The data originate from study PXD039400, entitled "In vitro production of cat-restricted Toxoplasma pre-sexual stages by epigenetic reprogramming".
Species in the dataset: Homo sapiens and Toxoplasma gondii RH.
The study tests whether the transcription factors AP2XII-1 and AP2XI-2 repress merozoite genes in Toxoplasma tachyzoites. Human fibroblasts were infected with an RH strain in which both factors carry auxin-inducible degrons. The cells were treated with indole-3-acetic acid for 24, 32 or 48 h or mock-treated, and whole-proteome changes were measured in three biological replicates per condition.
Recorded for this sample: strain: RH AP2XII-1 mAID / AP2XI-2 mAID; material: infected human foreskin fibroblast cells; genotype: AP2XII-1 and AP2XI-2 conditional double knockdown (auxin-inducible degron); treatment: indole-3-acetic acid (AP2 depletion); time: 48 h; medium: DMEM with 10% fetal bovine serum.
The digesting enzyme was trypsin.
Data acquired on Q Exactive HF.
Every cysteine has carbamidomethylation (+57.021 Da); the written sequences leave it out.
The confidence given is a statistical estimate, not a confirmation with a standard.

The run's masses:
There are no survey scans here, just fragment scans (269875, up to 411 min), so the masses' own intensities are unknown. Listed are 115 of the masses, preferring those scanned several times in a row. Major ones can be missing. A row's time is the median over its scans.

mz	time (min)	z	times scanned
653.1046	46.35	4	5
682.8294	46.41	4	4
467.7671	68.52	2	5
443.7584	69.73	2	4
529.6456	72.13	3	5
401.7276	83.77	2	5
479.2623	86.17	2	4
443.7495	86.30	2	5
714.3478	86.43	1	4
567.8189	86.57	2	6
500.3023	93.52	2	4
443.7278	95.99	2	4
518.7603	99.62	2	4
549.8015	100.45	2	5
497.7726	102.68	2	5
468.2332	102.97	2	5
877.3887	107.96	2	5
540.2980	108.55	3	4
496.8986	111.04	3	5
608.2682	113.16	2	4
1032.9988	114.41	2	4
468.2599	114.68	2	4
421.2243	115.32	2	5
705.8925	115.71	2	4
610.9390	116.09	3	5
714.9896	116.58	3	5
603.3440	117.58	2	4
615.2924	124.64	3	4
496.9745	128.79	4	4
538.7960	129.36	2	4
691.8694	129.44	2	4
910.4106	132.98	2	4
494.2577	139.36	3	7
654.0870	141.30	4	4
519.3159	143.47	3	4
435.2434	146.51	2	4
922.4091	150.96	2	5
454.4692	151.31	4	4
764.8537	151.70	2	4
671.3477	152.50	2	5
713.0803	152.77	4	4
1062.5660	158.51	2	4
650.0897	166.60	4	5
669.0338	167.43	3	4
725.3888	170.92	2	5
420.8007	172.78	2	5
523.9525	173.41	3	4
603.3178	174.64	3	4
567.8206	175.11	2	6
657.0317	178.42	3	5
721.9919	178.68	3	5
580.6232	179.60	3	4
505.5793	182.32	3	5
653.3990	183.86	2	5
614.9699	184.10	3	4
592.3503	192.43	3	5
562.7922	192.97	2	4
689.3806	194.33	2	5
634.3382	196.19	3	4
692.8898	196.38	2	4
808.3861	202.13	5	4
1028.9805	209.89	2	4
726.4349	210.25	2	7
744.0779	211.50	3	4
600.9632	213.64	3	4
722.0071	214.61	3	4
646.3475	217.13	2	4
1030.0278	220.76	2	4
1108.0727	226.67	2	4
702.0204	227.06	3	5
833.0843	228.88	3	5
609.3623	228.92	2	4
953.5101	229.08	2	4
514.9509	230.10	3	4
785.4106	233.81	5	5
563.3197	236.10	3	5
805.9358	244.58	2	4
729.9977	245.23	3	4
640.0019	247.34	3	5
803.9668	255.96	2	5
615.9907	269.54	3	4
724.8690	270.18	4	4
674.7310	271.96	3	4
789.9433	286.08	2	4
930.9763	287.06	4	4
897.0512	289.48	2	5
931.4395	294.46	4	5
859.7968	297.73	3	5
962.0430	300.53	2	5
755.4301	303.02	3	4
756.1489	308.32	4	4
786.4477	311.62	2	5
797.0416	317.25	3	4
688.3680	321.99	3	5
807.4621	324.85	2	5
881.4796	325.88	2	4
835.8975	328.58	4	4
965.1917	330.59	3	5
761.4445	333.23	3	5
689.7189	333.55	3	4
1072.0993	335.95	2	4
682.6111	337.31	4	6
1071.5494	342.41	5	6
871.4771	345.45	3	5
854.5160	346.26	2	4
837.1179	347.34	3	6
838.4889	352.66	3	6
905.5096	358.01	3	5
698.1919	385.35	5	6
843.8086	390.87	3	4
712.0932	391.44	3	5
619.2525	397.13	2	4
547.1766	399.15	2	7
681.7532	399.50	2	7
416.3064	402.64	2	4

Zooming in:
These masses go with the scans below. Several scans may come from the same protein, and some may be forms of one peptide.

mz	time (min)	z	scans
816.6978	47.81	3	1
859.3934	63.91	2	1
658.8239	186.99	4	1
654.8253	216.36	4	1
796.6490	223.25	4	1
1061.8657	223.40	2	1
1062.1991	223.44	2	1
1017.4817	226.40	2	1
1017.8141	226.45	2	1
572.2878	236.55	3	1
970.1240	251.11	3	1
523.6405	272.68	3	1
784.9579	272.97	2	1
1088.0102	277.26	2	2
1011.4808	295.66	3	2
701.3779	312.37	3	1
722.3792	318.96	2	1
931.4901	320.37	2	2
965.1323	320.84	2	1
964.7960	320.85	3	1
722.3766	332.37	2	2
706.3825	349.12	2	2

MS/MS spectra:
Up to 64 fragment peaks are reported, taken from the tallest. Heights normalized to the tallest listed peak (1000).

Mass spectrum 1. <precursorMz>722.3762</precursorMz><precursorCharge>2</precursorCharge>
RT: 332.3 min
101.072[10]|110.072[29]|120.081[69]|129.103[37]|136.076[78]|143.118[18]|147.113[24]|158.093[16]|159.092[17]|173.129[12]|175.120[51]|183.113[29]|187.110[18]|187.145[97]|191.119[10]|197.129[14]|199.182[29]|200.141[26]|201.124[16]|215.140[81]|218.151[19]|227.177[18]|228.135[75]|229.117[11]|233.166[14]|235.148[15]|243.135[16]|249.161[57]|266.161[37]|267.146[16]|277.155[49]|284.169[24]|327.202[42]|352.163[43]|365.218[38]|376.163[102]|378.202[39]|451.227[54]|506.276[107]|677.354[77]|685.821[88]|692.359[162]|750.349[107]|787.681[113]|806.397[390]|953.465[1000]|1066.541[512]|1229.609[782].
Rank 1: TLYLFNWIW(+31.99)R (confidence 0.90)
Protein: ER lumen protein-retaining receptor 1 (KDELR1, P24390, Homo sapiens)
Annotation: y6 = 953.465 | y8 = 1229.609 | y7 = 1066.541 | y5 = 806.397 | y4 = 692.359 | y3 = 506.276 | y2-NH3 = 376.163 | a2 = 187.145 | b2 = 215.140 | imm. Y = 136.076 | imm. F = 120.081 | internal LY-CO = 249.161 | y1 = 175.120 | internal LY = 277.155 | b3 = 378.202 | imm. W = 159.092 | y1-NH3 = 158.093 | b2-H2O = 197.129

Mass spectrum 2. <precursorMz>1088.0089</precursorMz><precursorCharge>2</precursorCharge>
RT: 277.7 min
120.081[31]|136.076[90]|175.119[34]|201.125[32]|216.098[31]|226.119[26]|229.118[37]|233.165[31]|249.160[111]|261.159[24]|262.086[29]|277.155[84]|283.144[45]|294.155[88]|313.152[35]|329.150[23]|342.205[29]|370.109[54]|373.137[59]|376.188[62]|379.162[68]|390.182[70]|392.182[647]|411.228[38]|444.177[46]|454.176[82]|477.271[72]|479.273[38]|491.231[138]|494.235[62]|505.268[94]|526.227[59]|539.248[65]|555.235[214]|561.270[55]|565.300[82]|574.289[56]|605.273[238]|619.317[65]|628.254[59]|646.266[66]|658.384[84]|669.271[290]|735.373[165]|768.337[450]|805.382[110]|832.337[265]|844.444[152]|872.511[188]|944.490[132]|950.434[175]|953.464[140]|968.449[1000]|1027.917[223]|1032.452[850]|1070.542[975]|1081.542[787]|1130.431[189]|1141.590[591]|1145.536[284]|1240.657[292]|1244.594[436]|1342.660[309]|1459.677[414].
Rank 1: YLDLFTNYISLYNTCM(+15.99)K (confidence 0.99)
Protein: ER lumen protein-retaining receptor 1 (KDELR1, P24390, Homo sapiens)
Annotation: y8-CH4SO = 968.449 | y8 = 1032.452 | y9-CH4SO = 1081.542 | b3 = 392.182 | y6-CH4SO = 768.337 | y10-CH4SO = 1244.594 | y5 = 669.271 | y9 = 1145.536 | y6 = 832.337 | y5-CH4SO = 605.273 | y4 = 555.235 | b6-H2O = 735.373 | y4-CH4SO = 491.231 | a2 = 249.160 | b4 = 505.268 | imm. Y = 136.076 | b2 = 277.155 | y3 = 454.176 | a4 = 477.271 | y3-CH4SO = 390.182 | internal TNY = 379.162 | internal DLF = 376.188 | internal FTNY = 526.227 | imm. F = 120.081 | internal LDL = 342.205

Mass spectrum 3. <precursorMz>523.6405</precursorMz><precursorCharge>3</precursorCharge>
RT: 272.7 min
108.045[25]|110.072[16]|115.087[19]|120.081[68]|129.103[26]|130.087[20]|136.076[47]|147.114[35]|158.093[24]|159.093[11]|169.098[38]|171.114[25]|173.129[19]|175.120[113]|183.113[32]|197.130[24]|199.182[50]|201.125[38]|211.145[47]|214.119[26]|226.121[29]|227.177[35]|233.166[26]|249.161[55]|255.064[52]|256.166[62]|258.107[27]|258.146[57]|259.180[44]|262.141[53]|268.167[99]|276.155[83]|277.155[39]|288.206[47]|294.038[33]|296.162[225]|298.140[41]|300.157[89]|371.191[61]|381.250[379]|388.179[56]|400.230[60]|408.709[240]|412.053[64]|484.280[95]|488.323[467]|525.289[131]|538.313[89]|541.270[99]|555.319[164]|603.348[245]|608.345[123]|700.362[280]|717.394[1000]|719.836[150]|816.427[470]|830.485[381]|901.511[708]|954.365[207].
Rank 1: AALLDALALNDSLLR (confidence 0.99)
Protein: Transportin-3 (TGRH88_012620, A0A7J6KBI2, Toxoplasma gondii)
Annotation: y6 = 717.394 | y8 = 901.511 | y4 = 488.323 | y7 = 830.485 | y6-NH3 = 700.362 | y5 = 603.348 | b6 = 555.319 | y1 = 175.120 | b5 = 484.280 | internal LDA = 300.157 | b3 = 256.166 | internal LL-CO = 199.182 | y2 = 288.206 | internal SL = 201.125 | internal LL = 227.177 | internal SL-H2O = 183.113 | y1-NH3 = 158.093 | internal SL-CO = 173.129 | a2 = 115.087

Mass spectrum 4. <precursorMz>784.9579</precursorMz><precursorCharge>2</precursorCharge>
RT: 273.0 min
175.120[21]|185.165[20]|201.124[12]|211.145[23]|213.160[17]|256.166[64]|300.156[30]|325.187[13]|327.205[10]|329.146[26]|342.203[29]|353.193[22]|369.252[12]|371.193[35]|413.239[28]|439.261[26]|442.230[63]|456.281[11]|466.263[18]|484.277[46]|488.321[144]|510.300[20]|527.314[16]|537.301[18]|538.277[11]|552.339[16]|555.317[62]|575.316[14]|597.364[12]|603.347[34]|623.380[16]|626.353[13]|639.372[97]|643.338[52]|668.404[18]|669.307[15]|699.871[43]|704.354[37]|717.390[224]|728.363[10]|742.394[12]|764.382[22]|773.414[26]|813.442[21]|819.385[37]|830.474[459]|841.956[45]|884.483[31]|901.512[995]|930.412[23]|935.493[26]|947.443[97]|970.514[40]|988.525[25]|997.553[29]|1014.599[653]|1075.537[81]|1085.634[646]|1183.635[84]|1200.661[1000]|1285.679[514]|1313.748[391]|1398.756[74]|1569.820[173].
The same neutral mass as scan 3, at another charge and at about the same time. Shared peaks include scan 3's b5, b6, y1, y4, y5, y6, y7 and y8.
Rank 1: AALLDALALNDSLLR (confidence 0.99)
Protein: Transportin-3 (TGRH88_012620, A0A7J6KBI2, Toxoplasma gondii)
Annotation: y11 = 1200.661 | y8 = 901.512 | y9 = 1014.599 | y10 = 1085.634 | y7 = 830.474 | y12 = 1313.748 | y6 = 717.390 | y4 = 488.321 | y11-NH3 = 1183.635 | b3 = 256.166 | b6 = 555.317 | b5 = 484.277 | internal DALA = 371.193 | y5 = 603.347 | y8-NH3 = 884.483 | internal LDA = 300.156 | internal LLD = 342.203 | internal ALLD = 413.239 | y1 = 175.120 | y7-NH3 = 813.442 | b6-H2O = 537.301 | b5-H2O = 466.263 | b7 = 668.404 | b4 = 369.252 | internal SL = 201.124 | a5 = 456.281

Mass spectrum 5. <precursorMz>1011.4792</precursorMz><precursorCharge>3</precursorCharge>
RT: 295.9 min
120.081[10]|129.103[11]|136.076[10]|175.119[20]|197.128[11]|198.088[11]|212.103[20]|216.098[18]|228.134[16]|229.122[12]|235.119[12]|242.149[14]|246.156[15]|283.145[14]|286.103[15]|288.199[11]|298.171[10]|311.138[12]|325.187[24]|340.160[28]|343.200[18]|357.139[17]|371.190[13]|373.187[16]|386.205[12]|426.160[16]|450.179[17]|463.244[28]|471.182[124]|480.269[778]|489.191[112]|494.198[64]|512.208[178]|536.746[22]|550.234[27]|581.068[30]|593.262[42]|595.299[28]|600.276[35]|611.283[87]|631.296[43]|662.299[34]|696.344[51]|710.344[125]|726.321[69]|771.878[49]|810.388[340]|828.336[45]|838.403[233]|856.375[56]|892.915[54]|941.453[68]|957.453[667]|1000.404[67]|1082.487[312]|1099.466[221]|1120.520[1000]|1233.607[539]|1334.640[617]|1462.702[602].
Rank 1: QSSADPGGQGDVVQMLQTLYFNTDPHAR (confidence 0.99)
Protein: Transportin-3 (TGRH88_012620, A0A7J6KBI2, Toxoplasma gondii)
Annotation: y9 = 1120.520 | y4 = 480.269 | y8 = 957.453 | y11 = 1334.640 | y12 = 1462.702 | y10 = 1233.607 | y7 = 810.388 | b12 = 1099.466 | internal PGGQGD = 512.208 | b5-H2O = 471.182 | b5 = 489.191 | b11 = 1000.404 | y6 = 696.344 | y5 = 595.299 | y6-NH3²⁺ = 340.160 | y4-NH3 = 463.244 | internal LQT-H2O = 325.187 | internal PGG = 212.103 | y1 = 175.119 | b2 = 216.098 | internal LQT = 343.200 | b4-NH3 = 357.139 | internal VQ = 228.134 | b3-NH3 = 286.103 | y2 = 246.156 | internal LQ = 242.149 | internal YF-CO = 283.145 | internal GDVV = 371.190 | internal PH = 235.119 | internal YF = 311.138 | b2-H2O = 198.088 | imm. Y = 136.076 | imm. F = 120.081

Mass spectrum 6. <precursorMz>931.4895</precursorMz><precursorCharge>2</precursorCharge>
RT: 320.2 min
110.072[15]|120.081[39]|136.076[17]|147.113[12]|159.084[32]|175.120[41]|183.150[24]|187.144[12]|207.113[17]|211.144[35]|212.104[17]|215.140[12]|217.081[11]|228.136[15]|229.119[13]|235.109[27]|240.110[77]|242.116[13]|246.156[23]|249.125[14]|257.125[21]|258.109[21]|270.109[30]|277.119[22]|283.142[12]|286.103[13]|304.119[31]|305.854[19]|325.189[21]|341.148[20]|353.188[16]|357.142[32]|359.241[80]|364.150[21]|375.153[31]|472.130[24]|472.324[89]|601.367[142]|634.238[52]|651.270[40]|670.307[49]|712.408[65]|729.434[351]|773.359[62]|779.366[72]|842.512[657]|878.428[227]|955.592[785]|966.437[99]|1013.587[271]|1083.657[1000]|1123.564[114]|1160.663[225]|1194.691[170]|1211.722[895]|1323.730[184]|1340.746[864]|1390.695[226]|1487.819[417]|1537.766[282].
Rank 1: ASESFEQQLLQEILAR (confidence 0.99)
Protein: Transportin-3 (TGRH88_012620, A0A7J6KBI2, Toxoplasma gondii)
Annotation: y9 = 1083.657 | y10 = 1211.722 | y11 = 1340.746 | y8 = 955.592 | y7 = 842.512 | y12 = 1487.819 | y6 = 729.434 | y11-NH3 = 1323.730 | y10-NH3 = 1194.691 | y5 = 601.367 | y4 = 472.324 | y3 = 359.241 | y6-NH3 = 712.408 | y1 = 175.120 | b6 = 651.270 | imm. F = 120.081 | b4-H2O = 357.142 | b4 = 375.153 | b3-H2O = 270.109 | internal SF = 235.109 | y2 = 246.156 | internal FE = 277.119 | internal ESF = 364.150 | internal EQ = 258.109 | internal QQ = 257.125 | internal SF-CO = 207.113 | internal FE-CO = 249.125 | internal SE = 217.081

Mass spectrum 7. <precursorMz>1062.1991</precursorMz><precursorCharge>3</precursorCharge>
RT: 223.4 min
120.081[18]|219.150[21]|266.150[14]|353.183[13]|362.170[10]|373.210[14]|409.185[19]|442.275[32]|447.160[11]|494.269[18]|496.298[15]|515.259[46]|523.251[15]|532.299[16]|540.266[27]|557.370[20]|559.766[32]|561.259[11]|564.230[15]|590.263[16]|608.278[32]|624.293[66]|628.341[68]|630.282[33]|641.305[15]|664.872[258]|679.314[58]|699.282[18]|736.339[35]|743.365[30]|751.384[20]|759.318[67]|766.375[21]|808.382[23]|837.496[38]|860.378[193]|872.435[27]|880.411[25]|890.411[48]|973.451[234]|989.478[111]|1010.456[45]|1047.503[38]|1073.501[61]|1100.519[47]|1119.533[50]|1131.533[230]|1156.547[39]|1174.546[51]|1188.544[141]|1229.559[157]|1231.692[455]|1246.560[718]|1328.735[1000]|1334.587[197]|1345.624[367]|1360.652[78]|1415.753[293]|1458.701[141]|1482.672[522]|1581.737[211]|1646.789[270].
Rank 1: EAAHAQAGPGVEELSSSFSPPAPEVLEHALR isolated at M+1 (confidence 0.99)
Protein: Transportin-3 (TGRH88_012620, A0A7J6KBI2, Toxoplasma gondii)
Annotation: y12 = 1328.735 | y11 = 1231.692 | y13 = 1415.753 | y12²⁺ = 664.872 | b13-H2O = 1229.559 | b11 = 989.478 | b14 = 1360.652 | b13²⁺ = 624.293 | b7 = 679.314 | b10 = 890.411 | b12-H2O = 1100.519 | y7 = 837.496 | b8 = 736.339 | b6 = 608.278 | b12²⁺ = 559.766 | b4 = 409.185 | imm. F = 120.081 | b6-H2O = 590.263 | y9²⁺ = 532.299 | y4 = 496.298 | internal PPA = 266.150 | internal SPPA = 353.183

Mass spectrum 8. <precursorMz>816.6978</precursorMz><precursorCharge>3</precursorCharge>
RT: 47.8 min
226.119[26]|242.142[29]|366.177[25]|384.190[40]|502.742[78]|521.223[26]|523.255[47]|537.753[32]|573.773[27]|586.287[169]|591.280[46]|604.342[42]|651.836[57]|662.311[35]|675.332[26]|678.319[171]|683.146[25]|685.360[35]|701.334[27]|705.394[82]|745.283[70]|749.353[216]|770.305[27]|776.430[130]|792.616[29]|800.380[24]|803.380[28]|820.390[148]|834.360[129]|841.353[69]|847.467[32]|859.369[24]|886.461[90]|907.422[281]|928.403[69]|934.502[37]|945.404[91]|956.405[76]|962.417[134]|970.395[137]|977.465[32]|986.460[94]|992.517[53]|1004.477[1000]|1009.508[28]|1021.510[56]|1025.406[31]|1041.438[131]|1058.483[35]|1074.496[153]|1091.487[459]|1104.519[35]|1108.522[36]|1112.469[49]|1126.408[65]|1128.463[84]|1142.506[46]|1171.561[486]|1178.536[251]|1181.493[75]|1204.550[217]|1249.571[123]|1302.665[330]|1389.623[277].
Rank 1: SAPGAPEASCAEAASSPSAASSNSQR (confidence 0.90)
Protein: Transportin-3 (TGRH88_012620, A0A7J6KBI2, Toxoplasma gondii)
Annotation: y10 = 1004.477 | y9 = 907.422 | y12 = 1178.536 | y7 = 749.353 | y6 = 678.319 | y11-NH3 = 1074.496 | y8 = 820.390 | y13 = 1249.571 | y10-H2O = 986.460 | b12 = 1128.463 | y10²⁺ = 502.742 | b13-H2O = 1181.493 | internal PGAPEA = 523.255 | y5 = 591.280 | b5 = 384.190 | internal APG = 226.119 | b5-H2O = 366.177

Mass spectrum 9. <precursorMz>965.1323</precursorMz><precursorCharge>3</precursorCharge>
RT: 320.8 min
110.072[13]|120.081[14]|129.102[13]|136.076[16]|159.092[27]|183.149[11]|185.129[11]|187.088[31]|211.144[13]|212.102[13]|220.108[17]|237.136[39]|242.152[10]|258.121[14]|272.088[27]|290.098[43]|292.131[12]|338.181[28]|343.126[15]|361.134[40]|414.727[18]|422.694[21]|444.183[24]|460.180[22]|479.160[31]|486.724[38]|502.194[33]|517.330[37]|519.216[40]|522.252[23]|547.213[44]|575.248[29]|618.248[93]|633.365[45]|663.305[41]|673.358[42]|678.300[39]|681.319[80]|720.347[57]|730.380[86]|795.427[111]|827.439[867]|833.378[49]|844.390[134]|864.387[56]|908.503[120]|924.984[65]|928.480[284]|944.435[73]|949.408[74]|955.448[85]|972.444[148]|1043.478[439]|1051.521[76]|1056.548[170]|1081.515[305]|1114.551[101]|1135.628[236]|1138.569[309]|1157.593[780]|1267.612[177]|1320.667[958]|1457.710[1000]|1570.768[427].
Rank 1: SSDAWALSMEMLLHYTQTPGGSPASVR isolated at M+1 (confidence 0.99)
Protein: Transportin-3 (TGRH88_012620, A0A7J6KBI2, Toxoplasma gondii)
Annotation: y14 = 1457.710 | y13 = 1320.667 | y9 = 827.439 | y12 = 1157.593 | y15 = 1570.768 | y20²⁺ = 1081.515 | y10 = 928.480 | y11 = 1056.548 | b6 = 618.248 | y8 = 730.380 | b9 = 949.408 | y14-H2O²⁺ = 720.347 | b5 = 547.213 | b3 = 290.098 | y7 = 673.358 | b4 = 361.134 | a5 = 519.216 | internal SMEM = 479.160 | b3-H2O = 272.088 | imm. W = 159.092 | internal DAWA = 444.183 | internal SDAW = 460.180 | imm. Y = 136.076 | b4-H2O = 343.126 | internal AW = 258.121 | internal PGG = 212.102 | imm. H = 110.072 | internal AL = 185.129

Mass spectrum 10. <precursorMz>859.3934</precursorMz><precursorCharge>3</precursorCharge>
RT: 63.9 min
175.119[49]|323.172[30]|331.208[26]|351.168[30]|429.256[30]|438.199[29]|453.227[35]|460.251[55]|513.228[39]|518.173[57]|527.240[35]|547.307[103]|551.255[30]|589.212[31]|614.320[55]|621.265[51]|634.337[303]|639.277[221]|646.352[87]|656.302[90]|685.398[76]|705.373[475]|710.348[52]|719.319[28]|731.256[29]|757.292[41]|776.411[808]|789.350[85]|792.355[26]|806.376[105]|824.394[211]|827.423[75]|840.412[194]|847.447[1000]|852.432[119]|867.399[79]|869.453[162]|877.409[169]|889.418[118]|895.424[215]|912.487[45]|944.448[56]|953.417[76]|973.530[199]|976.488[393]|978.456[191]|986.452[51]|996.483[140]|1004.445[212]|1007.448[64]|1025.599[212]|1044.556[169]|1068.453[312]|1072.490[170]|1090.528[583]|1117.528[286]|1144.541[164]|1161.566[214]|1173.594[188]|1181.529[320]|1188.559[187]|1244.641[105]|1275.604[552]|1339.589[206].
Rank 1: QPAASNSPAATGDEDANEAAASCVLR isolated at M+3 (confidence 0.99)
Protein: Transportin-3 (TGRH88_012620, A0A7J6KBI2, Toxoplasma gondii)
Annotation: y8 = 847.447 | y7 = 776.411 | y10 = 1090.528 | y6 = 705.373 | y9 = 976.488 | y5 = 634.337 | b7-NH3 = 639.277 | b10 = 895.424 | y11 = 1161.566 | b9 = 824.394 | b11-H2O = 978.456 | b10-H2O = 877.409 | y11-NH3 = 1144.541 | b11 = 996.483 | b9-H2O = 806.376 | y4 = 547.307 | b7 = 656.302 | y15²⁺ = 789.350 | y1 = 175.119 | internal PAATGD = 513.228 | b6-H2O = 551.255 | b4-NH3 = 351.168 | b5-NH3 = 438.199

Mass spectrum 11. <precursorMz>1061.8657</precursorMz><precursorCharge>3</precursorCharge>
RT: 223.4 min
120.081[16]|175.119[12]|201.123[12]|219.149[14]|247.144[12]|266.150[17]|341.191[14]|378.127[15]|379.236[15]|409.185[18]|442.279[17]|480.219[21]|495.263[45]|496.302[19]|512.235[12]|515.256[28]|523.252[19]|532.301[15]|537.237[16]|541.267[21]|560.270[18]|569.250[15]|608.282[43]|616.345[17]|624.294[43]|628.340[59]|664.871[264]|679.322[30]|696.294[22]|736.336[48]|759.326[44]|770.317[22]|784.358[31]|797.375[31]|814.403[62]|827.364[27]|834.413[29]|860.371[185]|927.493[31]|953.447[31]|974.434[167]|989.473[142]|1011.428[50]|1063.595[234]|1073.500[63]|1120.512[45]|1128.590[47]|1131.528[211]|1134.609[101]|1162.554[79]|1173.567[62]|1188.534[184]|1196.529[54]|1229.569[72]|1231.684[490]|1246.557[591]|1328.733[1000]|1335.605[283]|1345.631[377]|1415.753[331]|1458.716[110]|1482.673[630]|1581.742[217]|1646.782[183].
Rank 1: EAAHAQAGPGVEELSSSFSPPAPEVLEHALR (confidence 0.90)
Protein: Transportin-3 (TGRH88_012620, A0A7J6KBI2, Toxoplasma gondii)
Annotation: y12 = 1328.733 | y11 = 1231.684 | y13 = 1415.753 | y12²⁺ = 664.871 | y9 = 1063.595 | b11 = 989.473 | y10 = 1134.609 | b13-H2O = 1229.569 | b8 = 736.336 | b6 = 608.282 | b13²⁺ = 624.294 | b7 = 679.322 | b5 = 480.219 | y4 = 496.302 | b4 = 409.185 | internal PPA = 266.150 | y11²⁺ = 616.345 | imm. F = 120.081 | y9²⁺ = 532.301 | internal LS = 201.123 | y1 = 175.119 | internal PGVEE = 512.235
Probably co-isolated: VFDDSDGSCSAQASLTSLVDASLTEDSSHGK [z=3] - b2 = 247.144 | y5 = 515.256 | y7 = 759.326 | y8 = 860.371 | y11 = 1131.528 | y12 = 1246.557 | y13 = 1345.631 | y14 = 1458.716 | y16 = 1646.782

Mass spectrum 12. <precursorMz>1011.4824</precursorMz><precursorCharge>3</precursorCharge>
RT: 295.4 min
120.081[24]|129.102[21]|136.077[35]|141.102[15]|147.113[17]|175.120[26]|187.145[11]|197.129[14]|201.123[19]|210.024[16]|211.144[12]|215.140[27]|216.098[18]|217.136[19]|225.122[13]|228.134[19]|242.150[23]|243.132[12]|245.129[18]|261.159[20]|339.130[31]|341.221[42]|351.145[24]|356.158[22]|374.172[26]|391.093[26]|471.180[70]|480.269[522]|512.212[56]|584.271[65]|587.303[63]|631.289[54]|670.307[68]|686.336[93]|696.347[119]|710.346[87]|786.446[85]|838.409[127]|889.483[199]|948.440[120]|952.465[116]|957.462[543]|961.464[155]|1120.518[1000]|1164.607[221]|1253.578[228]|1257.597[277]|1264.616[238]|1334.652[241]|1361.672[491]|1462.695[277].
Same precursor as scan 5. The peaks in common include that scan's b2, y1, y4, y6, y8, y9, y11 and y12.
Rank 1: QSSADPGGQGDVVQMLQTLYFNTDPHAR (confidence 0.90)
Protein: Transportin-3 (TGRH88_012620, A0A7J6KBI2, Toxoplasma gondii)
Annotation: y9 = 1120.518 | y8 = 957.462 | y4 = 480.269 | y12 = 1462.695 | y11 = 1334.652 | y6 = 696.347 | b5-H2O = 471.180 | internal PGGQGD = 512.212 | imm. Y = 136.077 | internal TL = 215.140 | b4 = 374.172 | y1 = 175.120 | imm. F = 120.081 | internal LQ = 242.150 | b4-H2O = 356.158 | internal VQ = 228.134 | b2 = 216.098 | internal TL-H2O = 197.129 | internal TL-CO = 187.145

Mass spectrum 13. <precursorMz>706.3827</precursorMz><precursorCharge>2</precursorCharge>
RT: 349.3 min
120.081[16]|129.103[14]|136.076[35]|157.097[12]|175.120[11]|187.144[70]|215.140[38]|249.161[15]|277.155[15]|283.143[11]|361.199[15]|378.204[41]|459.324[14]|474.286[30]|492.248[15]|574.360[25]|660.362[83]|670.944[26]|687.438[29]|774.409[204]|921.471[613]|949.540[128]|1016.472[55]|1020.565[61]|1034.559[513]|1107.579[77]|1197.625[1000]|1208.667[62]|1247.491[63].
Relative to scan 1, the neutral mass is about 31.99 Da lighter. Recurring here: that scan's b2, b3 and y1. Moved by the same mass: that scan's y3 to 474.286, y4 to 660.362, y5 to 774.409, y6 to 921.471, y7 to 1034.559.
Rank 1: TLYLFNWIWR (confidence 0.99)
Protein: ER lumen protein-retaining receptor 1 (KDELR1, P24390, Homo sapiens)
Annotation: y8 = 1197.625 | y6 = 921.471 | y7 = 1034.559 | y5 = 774.409 | y4 = 660.362 | a2 = 187.144 | b3 = 378.204 | b2 = 215.140 | imm. Y = 136.076 | y3 = 474.286 | imm. F = 120.081 | y2 = 361.199 | internal LY = 277.155 | internal LY-CO = 249.161 | y1 = 175.120

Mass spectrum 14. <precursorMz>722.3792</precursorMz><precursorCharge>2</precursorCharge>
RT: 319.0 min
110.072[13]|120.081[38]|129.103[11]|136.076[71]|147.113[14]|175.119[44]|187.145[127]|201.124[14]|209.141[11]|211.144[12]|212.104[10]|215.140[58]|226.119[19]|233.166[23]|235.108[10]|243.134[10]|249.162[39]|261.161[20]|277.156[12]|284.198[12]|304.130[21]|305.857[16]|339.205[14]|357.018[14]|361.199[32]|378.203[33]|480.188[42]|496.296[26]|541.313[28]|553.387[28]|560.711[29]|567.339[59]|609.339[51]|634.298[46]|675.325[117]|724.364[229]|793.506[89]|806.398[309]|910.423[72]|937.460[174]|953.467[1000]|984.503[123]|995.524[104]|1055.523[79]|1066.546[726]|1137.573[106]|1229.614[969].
Same precursor as scan 1, but 13 min earlier. A modification may sit on another residue here, which would move the fragments between the two sites. Recurring here: that scan's b2, b3, y1, y5, y6, y7 and y8.
Rank 1: TLYLFNW(+31.99)IWR (confidence 0.85)
Protein: ER lumen protein-retaining receptor 1 (KDELR1, P24390, Homo sapiens)
Annotation: y6 = 953.467 | y8 = 1229.614 | y7 = 1066.546 | y5 = 806.398 | a2 = 187.145 | y4-NH3 = 675.325 | imm. Y = 136.076 | b2 = 215.140 | y1 = 175.119 | internal FNW(+31.99) = 480.188 | internal LY-CO = 249.162 | imm. F = 120.081 | b3 = 378.203 | y2 = 361.199 | internal LF-CO = 233.166 | internal LF = 261.161 | internal LY = 277.156

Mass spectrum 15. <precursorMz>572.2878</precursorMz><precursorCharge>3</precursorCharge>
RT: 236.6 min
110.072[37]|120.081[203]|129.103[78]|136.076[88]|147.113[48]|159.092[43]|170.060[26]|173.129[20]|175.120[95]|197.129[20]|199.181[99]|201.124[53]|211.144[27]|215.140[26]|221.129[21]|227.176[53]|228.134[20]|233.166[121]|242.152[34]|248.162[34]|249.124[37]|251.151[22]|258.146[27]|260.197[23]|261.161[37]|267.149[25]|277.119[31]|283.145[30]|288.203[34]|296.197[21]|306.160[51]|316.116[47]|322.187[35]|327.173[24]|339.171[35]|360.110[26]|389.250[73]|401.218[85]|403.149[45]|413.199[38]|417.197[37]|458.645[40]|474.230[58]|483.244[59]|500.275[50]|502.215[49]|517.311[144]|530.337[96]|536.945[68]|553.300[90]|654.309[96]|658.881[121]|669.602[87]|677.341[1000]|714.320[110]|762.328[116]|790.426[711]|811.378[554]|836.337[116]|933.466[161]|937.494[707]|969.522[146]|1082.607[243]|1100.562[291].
Rank 1: LSDEAVYFLCQTLR (confidence 0.99)
Protein: Transportin-3 (TGRH88_012620, A0A7J6KBI2, Toxoplasma gondii)
Annotation: y5 = 677.341 | y6 = 790.426 | y7 = 937.494 | y8 = 1100.562 | imm. F = 120.081 | y4 = 517.311 | internal FL-CO = 233.166 | y1 = 175.120 | imm. Y = 136.076 | y3 = 389.250 | b2 = 201.124 | internal DEA = 316.116 | internal SDEA = 403.149 | internal FL = 261.161 | y5²⁺ = 339.171 | y2 = 288.203 | internal TL = 215.140 | internal TL-H2O = 197.129 | a2 = 173.129

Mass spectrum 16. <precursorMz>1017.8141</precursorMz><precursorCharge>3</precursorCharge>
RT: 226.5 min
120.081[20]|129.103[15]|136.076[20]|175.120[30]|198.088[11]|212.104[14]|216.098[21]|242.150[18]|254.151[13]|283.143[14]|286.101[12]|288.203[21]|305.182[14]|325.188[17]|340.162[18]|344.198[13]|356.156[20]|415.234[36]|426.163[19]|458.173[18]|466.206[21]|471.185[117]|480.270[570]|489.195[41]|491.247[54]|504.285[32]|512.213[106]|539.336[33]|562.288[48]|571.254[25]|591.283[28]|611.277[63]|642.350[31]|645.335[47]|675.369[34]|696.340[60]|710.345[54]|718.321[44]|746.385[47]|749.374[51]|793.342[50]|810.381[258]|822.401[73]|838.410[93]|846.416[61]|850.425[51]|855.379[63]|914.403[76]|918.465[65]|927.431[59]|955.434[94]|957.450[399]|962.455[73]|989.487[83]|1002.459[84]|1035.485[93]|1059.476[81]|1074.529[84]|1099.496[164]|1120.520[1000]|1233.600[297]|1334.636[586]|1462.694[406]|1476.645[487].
Rank 1: QSSADP(+15.99)GGQGDVVQMLQTLYFNTDPHAR isolated at M+3 (confidence 0.55) / QSSADPGGQGDVVQM(+15.99)LQTLYFNTDPHAR isolated at M+3 (confidence 0.35)
Protein: Transportin-3 (TGRH88_012620, A0A7J6KBI2, Toxoplasma gondii)
Annotation for the first candidate: y9 = 1120.520 | y11 = 1334.636 | y4 = 480.270 | y12 = 1462.694 | y8 = 957.450 | y10 = 1233.600 | y7 = 810.381 | b5-H2O = 471.185 | y18²⁺ = 1074.529 | y6 = 696.340 | b5 = 489.195 | y1 = 175.120 | b2 = 216.098 | imm. F = 120.081 | b4-H2O = 356.156 | imm. Y = 136.076 | internal LQ = 242.150 | y6-NH3²⁺ = 340.162 | b3-NH3 = 286.101 | b2-H2O = 198.088

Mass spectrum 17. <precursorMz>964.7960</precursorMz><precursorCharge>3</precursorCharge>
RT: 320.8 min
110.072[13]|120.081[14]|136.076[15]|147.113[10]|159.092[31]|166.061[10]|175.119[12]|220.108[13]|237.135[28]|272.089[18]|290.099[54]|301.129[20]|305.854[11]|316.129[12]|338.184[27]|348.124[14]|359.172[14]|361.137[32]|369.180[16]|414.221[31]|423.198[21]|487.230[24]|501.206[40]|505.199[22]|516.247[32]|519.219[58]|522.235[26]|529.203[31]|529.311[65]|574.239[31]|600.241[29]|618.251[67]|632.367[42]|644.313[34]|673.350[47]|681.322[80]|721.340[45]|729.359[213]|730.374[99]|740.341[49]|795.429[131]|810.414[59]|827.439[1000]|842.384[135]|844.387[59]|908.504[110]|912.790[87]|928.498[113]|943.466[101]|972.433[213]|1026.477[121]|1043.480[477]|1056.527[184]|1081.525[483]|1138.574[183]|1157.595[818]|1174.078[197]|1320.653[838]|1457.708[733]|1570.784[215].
Rank 1: SSDAWALSMEMLLHYTQTPGGSPASVR (confidence 0.99)
Protein: Transportin-3 (TGRH88_012620, A0A7J6KBI2, Toxoplasma gondii)
Annotation: y9 = 827.439 | y13 = 1320.653 | y12 = 1157.595 | y14 = 1457.708 | y20²⁺ = 1081.525 | y15 = 1570.784 | y14²⁺ = 729.359 | y11 = 1056.527 | y10 = 928.498 | y8 = 730.374 | b6 = 618.251 | y5 = 529.311 | y9-NH3 = 810.414 | b3 = 290.099 | y7 = 673.350 | b4 = 361.137 | y9²⁺ = 414.221 | imm. W = 159.092 | b5-H2O = 529.203 | b6-H2O = 600.241 | internal HY = 301.129 | b3-H2O = 272.089 | imm. Y = 136.076 | internal SME = 348.124 | imm. H = 110.072 | y1 = 175.119
Probably co-isolated: VHTVEDYQAIVDAEWNILYDKLEK [z=3] - y1 = 147.113 | b2 = 237.135 | b3 = 338.184 | b6 = 681.322 | y6 = 795.429 | b7 = 844.387 | y7 = 908.504 | b9 = 1043.480

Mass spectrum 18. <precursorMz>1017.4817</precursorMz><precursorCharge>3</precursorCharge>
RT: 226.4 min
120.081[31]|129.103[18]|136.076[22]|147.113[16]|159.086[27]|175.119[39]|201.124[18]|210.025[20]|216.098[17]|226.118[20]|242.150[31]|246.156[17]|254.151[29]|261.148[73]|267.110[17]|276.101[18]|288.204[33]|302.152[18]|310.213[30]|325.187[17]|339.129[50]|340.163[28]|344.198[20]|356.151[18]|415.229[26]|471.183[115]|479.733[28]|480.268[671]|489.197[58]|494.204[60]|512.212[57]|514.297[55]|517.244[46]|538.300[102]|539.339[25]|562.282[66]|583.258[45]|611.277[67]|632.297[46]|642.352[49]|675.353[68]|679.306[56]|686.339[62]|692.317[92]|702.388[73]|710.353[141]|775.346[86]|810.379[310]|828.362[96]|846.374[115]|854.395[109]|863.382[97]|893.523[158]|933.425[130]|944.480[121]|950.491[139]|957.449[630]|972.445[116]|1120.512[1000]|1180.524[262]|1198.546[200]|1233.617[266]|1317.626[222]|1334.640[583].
Rank 1: QSSADPGGQGDVVQM(+15.99)LQTLYFNTDPHAR isolated at M+2 (confidence 0.85)
Protein: Transportin-3 (TGRH88_012620, A0A7J6KBI2, Toxoplasma gondii)
Annotation: y9 = 1120.512 | y4 = 480.268 | y8 = 957.449 | y11 = 1334.640 | y7 = 810.379 | y10 = 1233.617 | b13-H2O = 1180.524 | y11-NH3 = 1317.626 | b13 = 1198.546 | b5-H2O = 471.183 | b9 = 828.362 | b5 = 489.197 | internal PGGQGD = 512.212 | y6-NH3 = 679.306 | internal QM(+15.99)LQ = 517.244 | y1 = 175.119 | imm. F = 120.081 | internal LQ = 242.150 | y6-NH3²⁺ = 340.163 | imm. Y = 136.076 | internal QM(+15.99) = 276.101 | b4-H2O = 356.151 | b2 = 216.098 | y2 = 246.156

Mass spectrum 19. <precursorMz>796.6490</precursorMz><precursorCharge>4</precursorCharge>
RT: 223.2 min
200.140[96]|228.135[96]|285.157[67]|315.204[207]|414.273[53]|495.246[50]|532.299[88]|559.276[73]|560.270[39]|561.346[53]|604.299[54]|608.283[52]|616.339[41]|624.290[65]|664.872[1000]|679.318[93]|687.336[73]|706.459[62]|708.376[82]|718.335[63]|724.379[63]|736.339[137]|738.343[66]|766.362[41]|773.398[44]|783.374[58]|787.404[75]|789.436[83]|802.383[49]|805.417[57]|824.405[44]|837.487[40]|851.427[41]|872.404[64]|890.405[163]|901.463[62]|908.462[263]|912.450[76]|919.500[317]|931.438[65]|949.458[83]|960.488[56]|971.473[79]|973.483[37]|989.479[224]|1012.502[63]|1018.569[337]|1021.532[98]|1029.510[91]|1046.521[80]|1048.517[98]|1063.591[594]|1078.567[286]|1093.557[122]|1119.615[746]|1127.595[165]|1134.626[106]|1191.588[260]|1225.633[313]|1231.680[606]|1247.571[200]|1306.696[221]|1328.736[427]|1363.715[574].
The same neutral mass as scan 11, at another charge and at about the same time. Shared peaks include that scan's b13²⁺, y9, y9²⁺, y10, y11, y11²⁺, y12 and y12²⁺.
Rank 1: EAAHAQAGPGVEELSSSFSPPAPEVLEHALR (confidence 0.90)
Protein: Transportin-3 (TGRH88_012620, A0A7J6KBI2, Toxoplasma gondii)
Annotation: y12²⁺ = 664.872 | y11 = 1231.680 | y9 = 1063.591 | y12 = 1328.736 | b11 = 989.479 | b13 = 1247.571 | b10 = 890.405 | b8 = 736.339 | y10 = 1134.626 | b7 = 679.318 | y9²⁺ = 532.299 | y13²⁺ = 708.376 | y28³⁺ = 971.473 | y17²⁺ = 912.450 | b13²⁺ = 624.290 | b10-H2O = 872.404 | b8-H2O = 718.335 | y18-NH3²⁺ = 960.488 | b6 = 608.283 | b11²⁺ = 495.246 | b17-H2O²⁺ = 802.383 | y14-NH3²⁺ = 773.398 | y11²⁺ = 616.339 | y7 = 837.487

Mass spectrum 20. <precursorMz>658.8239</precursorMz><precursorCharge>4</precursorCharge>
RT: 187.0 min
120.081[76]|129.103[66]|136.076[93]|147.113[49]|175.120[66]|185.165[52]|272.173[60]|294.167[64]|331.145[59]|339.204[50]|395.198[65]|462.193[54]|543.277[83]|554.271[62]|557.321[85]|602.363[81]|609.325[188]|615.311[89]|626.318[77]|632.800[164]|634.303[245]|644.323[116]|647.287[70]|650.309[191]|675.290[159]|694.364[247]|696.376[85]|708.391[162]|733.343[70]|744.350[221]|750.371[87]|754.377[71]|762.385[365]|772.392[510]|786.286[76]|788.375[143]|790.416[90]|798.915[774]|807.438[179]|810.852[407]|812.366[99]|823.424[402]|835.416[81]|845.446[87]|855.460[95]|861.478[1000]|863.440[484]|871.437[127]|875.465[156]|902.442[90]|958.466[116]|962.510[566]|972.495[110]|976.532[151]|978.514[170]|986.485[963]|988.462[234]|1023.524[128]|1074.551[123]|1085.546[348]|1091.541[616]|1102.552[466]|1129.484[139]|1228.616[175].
Rank 1: TM(+15.99)FDFHQLPLASHESLCSQVLR (confidence 0.90)
Protein: Transportin-3 (TGRH88_012620, A0A7J6KBI2, Toxoplasma gondii)
Annotation: y14²⁺ = 798.915 | y9 = 1091.541 | y8 = 962.510 | y6 = 762.385 | b11-H2O²⁺ = 650.309 | y10 = 1228.616 | y7 = 875.465 | y15²⁺ = 855.460 | y13²⁺ = 750.371 | y5 = 602.363 | imm. F = 120.081 | y1 = 175.120 | b7²⁺ = 462.193 | internal QLP = 339.204

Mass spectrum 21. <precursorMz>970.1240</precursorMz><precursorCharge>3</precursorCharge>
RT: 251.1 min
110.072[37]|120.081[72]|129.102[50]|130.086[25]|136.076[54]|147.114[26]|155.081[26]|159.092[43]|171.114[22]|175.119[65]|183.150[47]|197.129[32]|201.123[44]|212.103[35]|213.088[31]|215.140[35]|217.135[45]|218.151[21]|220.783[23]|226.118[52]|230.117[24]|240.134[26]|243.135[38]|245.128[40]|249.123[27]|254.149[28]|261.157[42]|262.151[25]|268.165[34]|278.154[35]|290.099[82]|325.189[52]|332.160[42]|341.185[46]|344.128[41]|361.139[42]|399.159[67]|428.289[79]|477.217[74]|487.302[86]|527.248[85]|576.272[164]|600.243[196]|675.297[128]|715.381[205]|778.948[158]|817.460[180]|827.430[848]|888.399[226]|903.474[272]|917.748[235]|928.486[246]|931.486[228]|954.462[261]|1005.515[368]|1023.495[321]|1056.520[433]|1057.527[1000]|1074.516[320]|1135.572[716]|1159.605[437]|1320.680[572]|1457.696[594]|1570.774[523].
Rank 1: SSDAWALSM(+15.99)EMLLHYTQTPGGSPASVR (confidence 0.45) / SSDAWALSMEM(+15.99)LLHYTQTPGGSPASVR (confidence 0.40)
Protein: Transportin-3 (TGRH88_012620, A0A7J6KBI2, Toxoplasma gondii)
Annotation for the first candidate: y9 = 827.430 | y14 = 1457.696 | y13 = 1320.680 | y15 = 1570.774 | y10 = 928.486 | b6-H2O = 600.243 | b3 = 290.099 | y1 = 175.119 | imm. Y = 136.076 | imm. W = 159.092 | b4 = 361.139 | imm. H = 110.072 | internal PGG = 212.103

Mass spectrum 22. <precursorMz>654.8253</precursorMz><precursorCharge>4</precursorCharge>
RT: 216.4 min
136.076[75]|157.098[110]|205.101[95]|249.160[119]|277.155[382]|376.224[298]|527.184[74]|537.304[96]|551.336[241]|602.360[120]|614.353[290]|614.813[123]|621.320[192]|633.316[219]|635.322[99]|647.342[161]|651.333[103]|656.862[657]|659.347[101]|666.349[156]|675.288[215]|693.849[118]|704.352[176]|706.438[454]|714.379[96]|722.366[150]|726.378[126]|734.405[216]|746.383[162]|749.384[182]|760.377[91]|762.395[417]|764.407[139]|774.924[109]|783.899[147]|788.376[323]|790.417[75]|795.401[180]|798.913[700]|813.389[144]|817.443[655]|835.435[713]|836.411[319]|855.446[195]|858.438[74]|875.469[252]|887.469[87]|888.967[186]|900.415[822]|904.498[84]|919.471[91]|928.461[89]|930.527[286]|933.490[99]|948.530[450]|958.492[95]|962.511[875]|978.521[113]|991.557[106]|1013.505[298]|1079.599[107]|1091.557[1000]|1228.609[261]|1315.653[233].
Relative to scan 20, this peptide measures about 15.99 Da lighter. The peaks in common include that scan's y5, y6, y7, y8, y9, y10, y14²⁺ and y15²⁺.
Rank 1: TMFDFHQLPLASHESLCSQVLR (confidence 0.99)
Protein: Transportin-3 (TGRH88_012620, A0A7J6KBI2, Toxoplasma gondii)
Annotation: y9 = 1091.557 | y8 = 962.511 | y14²⁺ = 798.913 | y6 = 762.395 | y10 = 1228.609 | y7 = 875.469 | y11 = 1315.653 | y15²⁺ = 855.446 | y20³⁺ = 795.401 | y19³⁺ = 746.383 | y10²⁺ = 614.813 | y5 = 602.360 | y12²⁺ = 693.849 | b11²⁺ = 651.333 | a2 = 205.101 | y16²⁺ = 919.471 | y7-NH3 = 858.438
Probably co-isolated: IAPHAMITLISM(+15.99)EYLNK [z=3] - y4 = 537.304 | b6 = 621.320 | y5 = 666.349 | b7 = 734.405 | y6 = 813.389 | y7 = 900.415 | b9 = 948.530 | y8 = 1013.505

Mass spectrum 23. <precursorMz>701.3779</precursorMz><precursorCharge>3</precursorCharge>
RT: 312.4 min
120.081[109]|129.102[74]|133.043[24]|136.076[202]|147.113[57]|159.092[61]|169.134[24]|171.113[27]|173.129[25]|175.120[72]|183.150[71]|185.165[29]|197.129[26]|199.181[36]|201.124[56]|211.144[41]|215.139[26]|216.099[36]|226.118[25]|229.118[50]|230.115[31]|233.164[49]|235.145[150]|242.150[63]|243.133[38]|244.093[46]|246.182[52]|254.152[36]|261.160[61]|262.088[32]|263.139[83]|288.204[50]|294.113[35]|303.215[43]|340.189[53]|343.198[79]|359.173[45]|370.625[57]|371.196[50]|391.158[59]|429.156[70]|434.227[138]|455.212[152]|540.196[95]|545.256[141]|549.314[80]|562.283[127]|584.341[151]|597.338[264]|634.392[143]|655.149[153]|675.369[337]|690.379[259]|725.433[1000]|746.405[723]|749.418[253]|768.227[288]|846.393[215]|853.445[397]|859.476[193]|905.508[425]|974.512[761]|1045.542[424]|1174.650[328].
Rank 1: AAVTQLSLCLADLALQTADK (confidence 0.99)
Protein: Transportin-3 (TGRH88_012620, A0A7J6KBI2, Toxoplasma gondii)
Annotation: y9 = 974.512 | y7 = 746.405 | y10 = 1045.542 | y6 = 675.369 | b6 = 584.341 | y5-NH3 = 545.256 | y4 = 434.227 | y5 = 562.283 | b4 = 343.198 | y1-H2O = 129.102 | b3 = 242.150 | y1 = 147.113 | internal ADLA = 371.196 | imm. C(cam) = 133.043

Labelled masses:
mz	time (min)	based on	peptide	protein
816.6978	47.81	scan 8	SAPGAPEASCAEAASSPSAASSNSQR	Transportin-3 (A0A7J6KBI2)
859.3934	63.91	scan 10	QPAASNSPAATGDEDANEAAASCVLR isolated at M+3	Transportin-3 (A0A7J6KBI2)
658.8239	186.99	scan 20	TM(+15.99)FDFHQLPLASHESLCSQVLR	Transportin-3 (A0A7J6KBI2)
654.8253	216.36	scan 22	TMFDFHQLPLASHESLCSQVLR	Transportin-3 (A0A7J6KBI2)
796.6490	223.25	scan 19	EAAHAQAGPGVEELSSSFSPPAPEVLEHALR	Transportin-3 (A0A7J6KBI2)
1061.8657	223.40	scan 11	EAAHAQAGPGVEELSSSFSPPAPEVLEHALR	Transportin-3 (A0A7J6KBI2)
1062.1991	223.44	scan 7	EAAHAQAGPGVEELSSSFSPPAPEVLEHALR isolated at M+1	Transportin-3 (A0A7J6KBI2)
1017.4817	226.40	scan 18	QSSADPGGQGDVVQM(+15.99)LQTLYFNTDPHAR isolated at M+2	Transportin-3 (A0A7J6KBI2)
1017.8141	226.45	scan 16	QSSADP(+15.99)GGQGDVVQMLQTLYFNTDPHAR isolated at M+3 (site uncertain)	Transportin-3 (A0A7J6KBI2)
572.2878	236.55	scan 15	LSDEAVYFLCQTLR	Transportin-3 (A0A7J6KBI2)
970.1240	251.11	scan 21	SSDAWALSM(+15.99)EMLLHYTQTPGGSPASVR (site uncertain)	Transportin-3 (A0A7J6KBI2)
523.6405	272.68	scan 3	AALLDALALNDSLLR	Transportin-3 (A0A7J6KBI2)
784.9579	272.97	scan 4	AALLDALALNDSLLR	Transportin-3 (A0A7J6KBI2)
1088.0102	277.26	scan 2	YLDLFTNYISLYNTCM(+15.99)K	KDELR1
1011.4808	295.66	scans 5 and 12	QSSADPGGQGDVVQMLQTLYFNTDPHAR	Transportin-3 (A0A7J6KBI2)
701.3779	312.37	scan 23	AAVTQLSLCLADLALQTADK	Transportin-3 (A0A7J6KBI2)
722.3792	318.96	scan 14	TLYLFNW(+31.99)IWR	KDELR1
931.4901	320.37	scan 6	ASESFEQQLLQEILAR	Transportin-3 (A0A7J6KBI2)
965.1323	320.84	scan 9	SSDAWALSMEMLLHYTQTPGGSPASVR isolated at M+1	Transportin-3 (A0A7J6KBI2)
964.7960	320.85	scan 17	SSDAWALSMEMLLHYTQTPGGSPASVR	Transportin-3 (A0A7J6KBI2)
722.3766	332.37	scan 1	TLYLFNWIW(+31.99)R	KDELR1
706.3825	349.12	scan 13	TLYLFNWIWR	KDELR1

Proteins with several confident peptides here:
- Scans 1, 2, 13 and 14: 2 peptides of ER lumen protein-retaining receptor 1 (KDELR1, P24390, Homo sapiens). These scans cover residues 48-64 and 160-169 of its 212 residues.
- Scans 3, 4, 5, 6, 7, 8, 9, 10, 11, 12, 15, 16, 17, 18, 19, 20, 21, 22 and 23: 10 peptides of Transportin-3 (TGRH88_012620, A0A7J6KBI2, Toxoplasma gondii). These scans cover residues 5-32, 45-85, 88-109, 115-140, 145-164, 271-285, 351-376, 398-428 and 436-451 of its 1252 residues.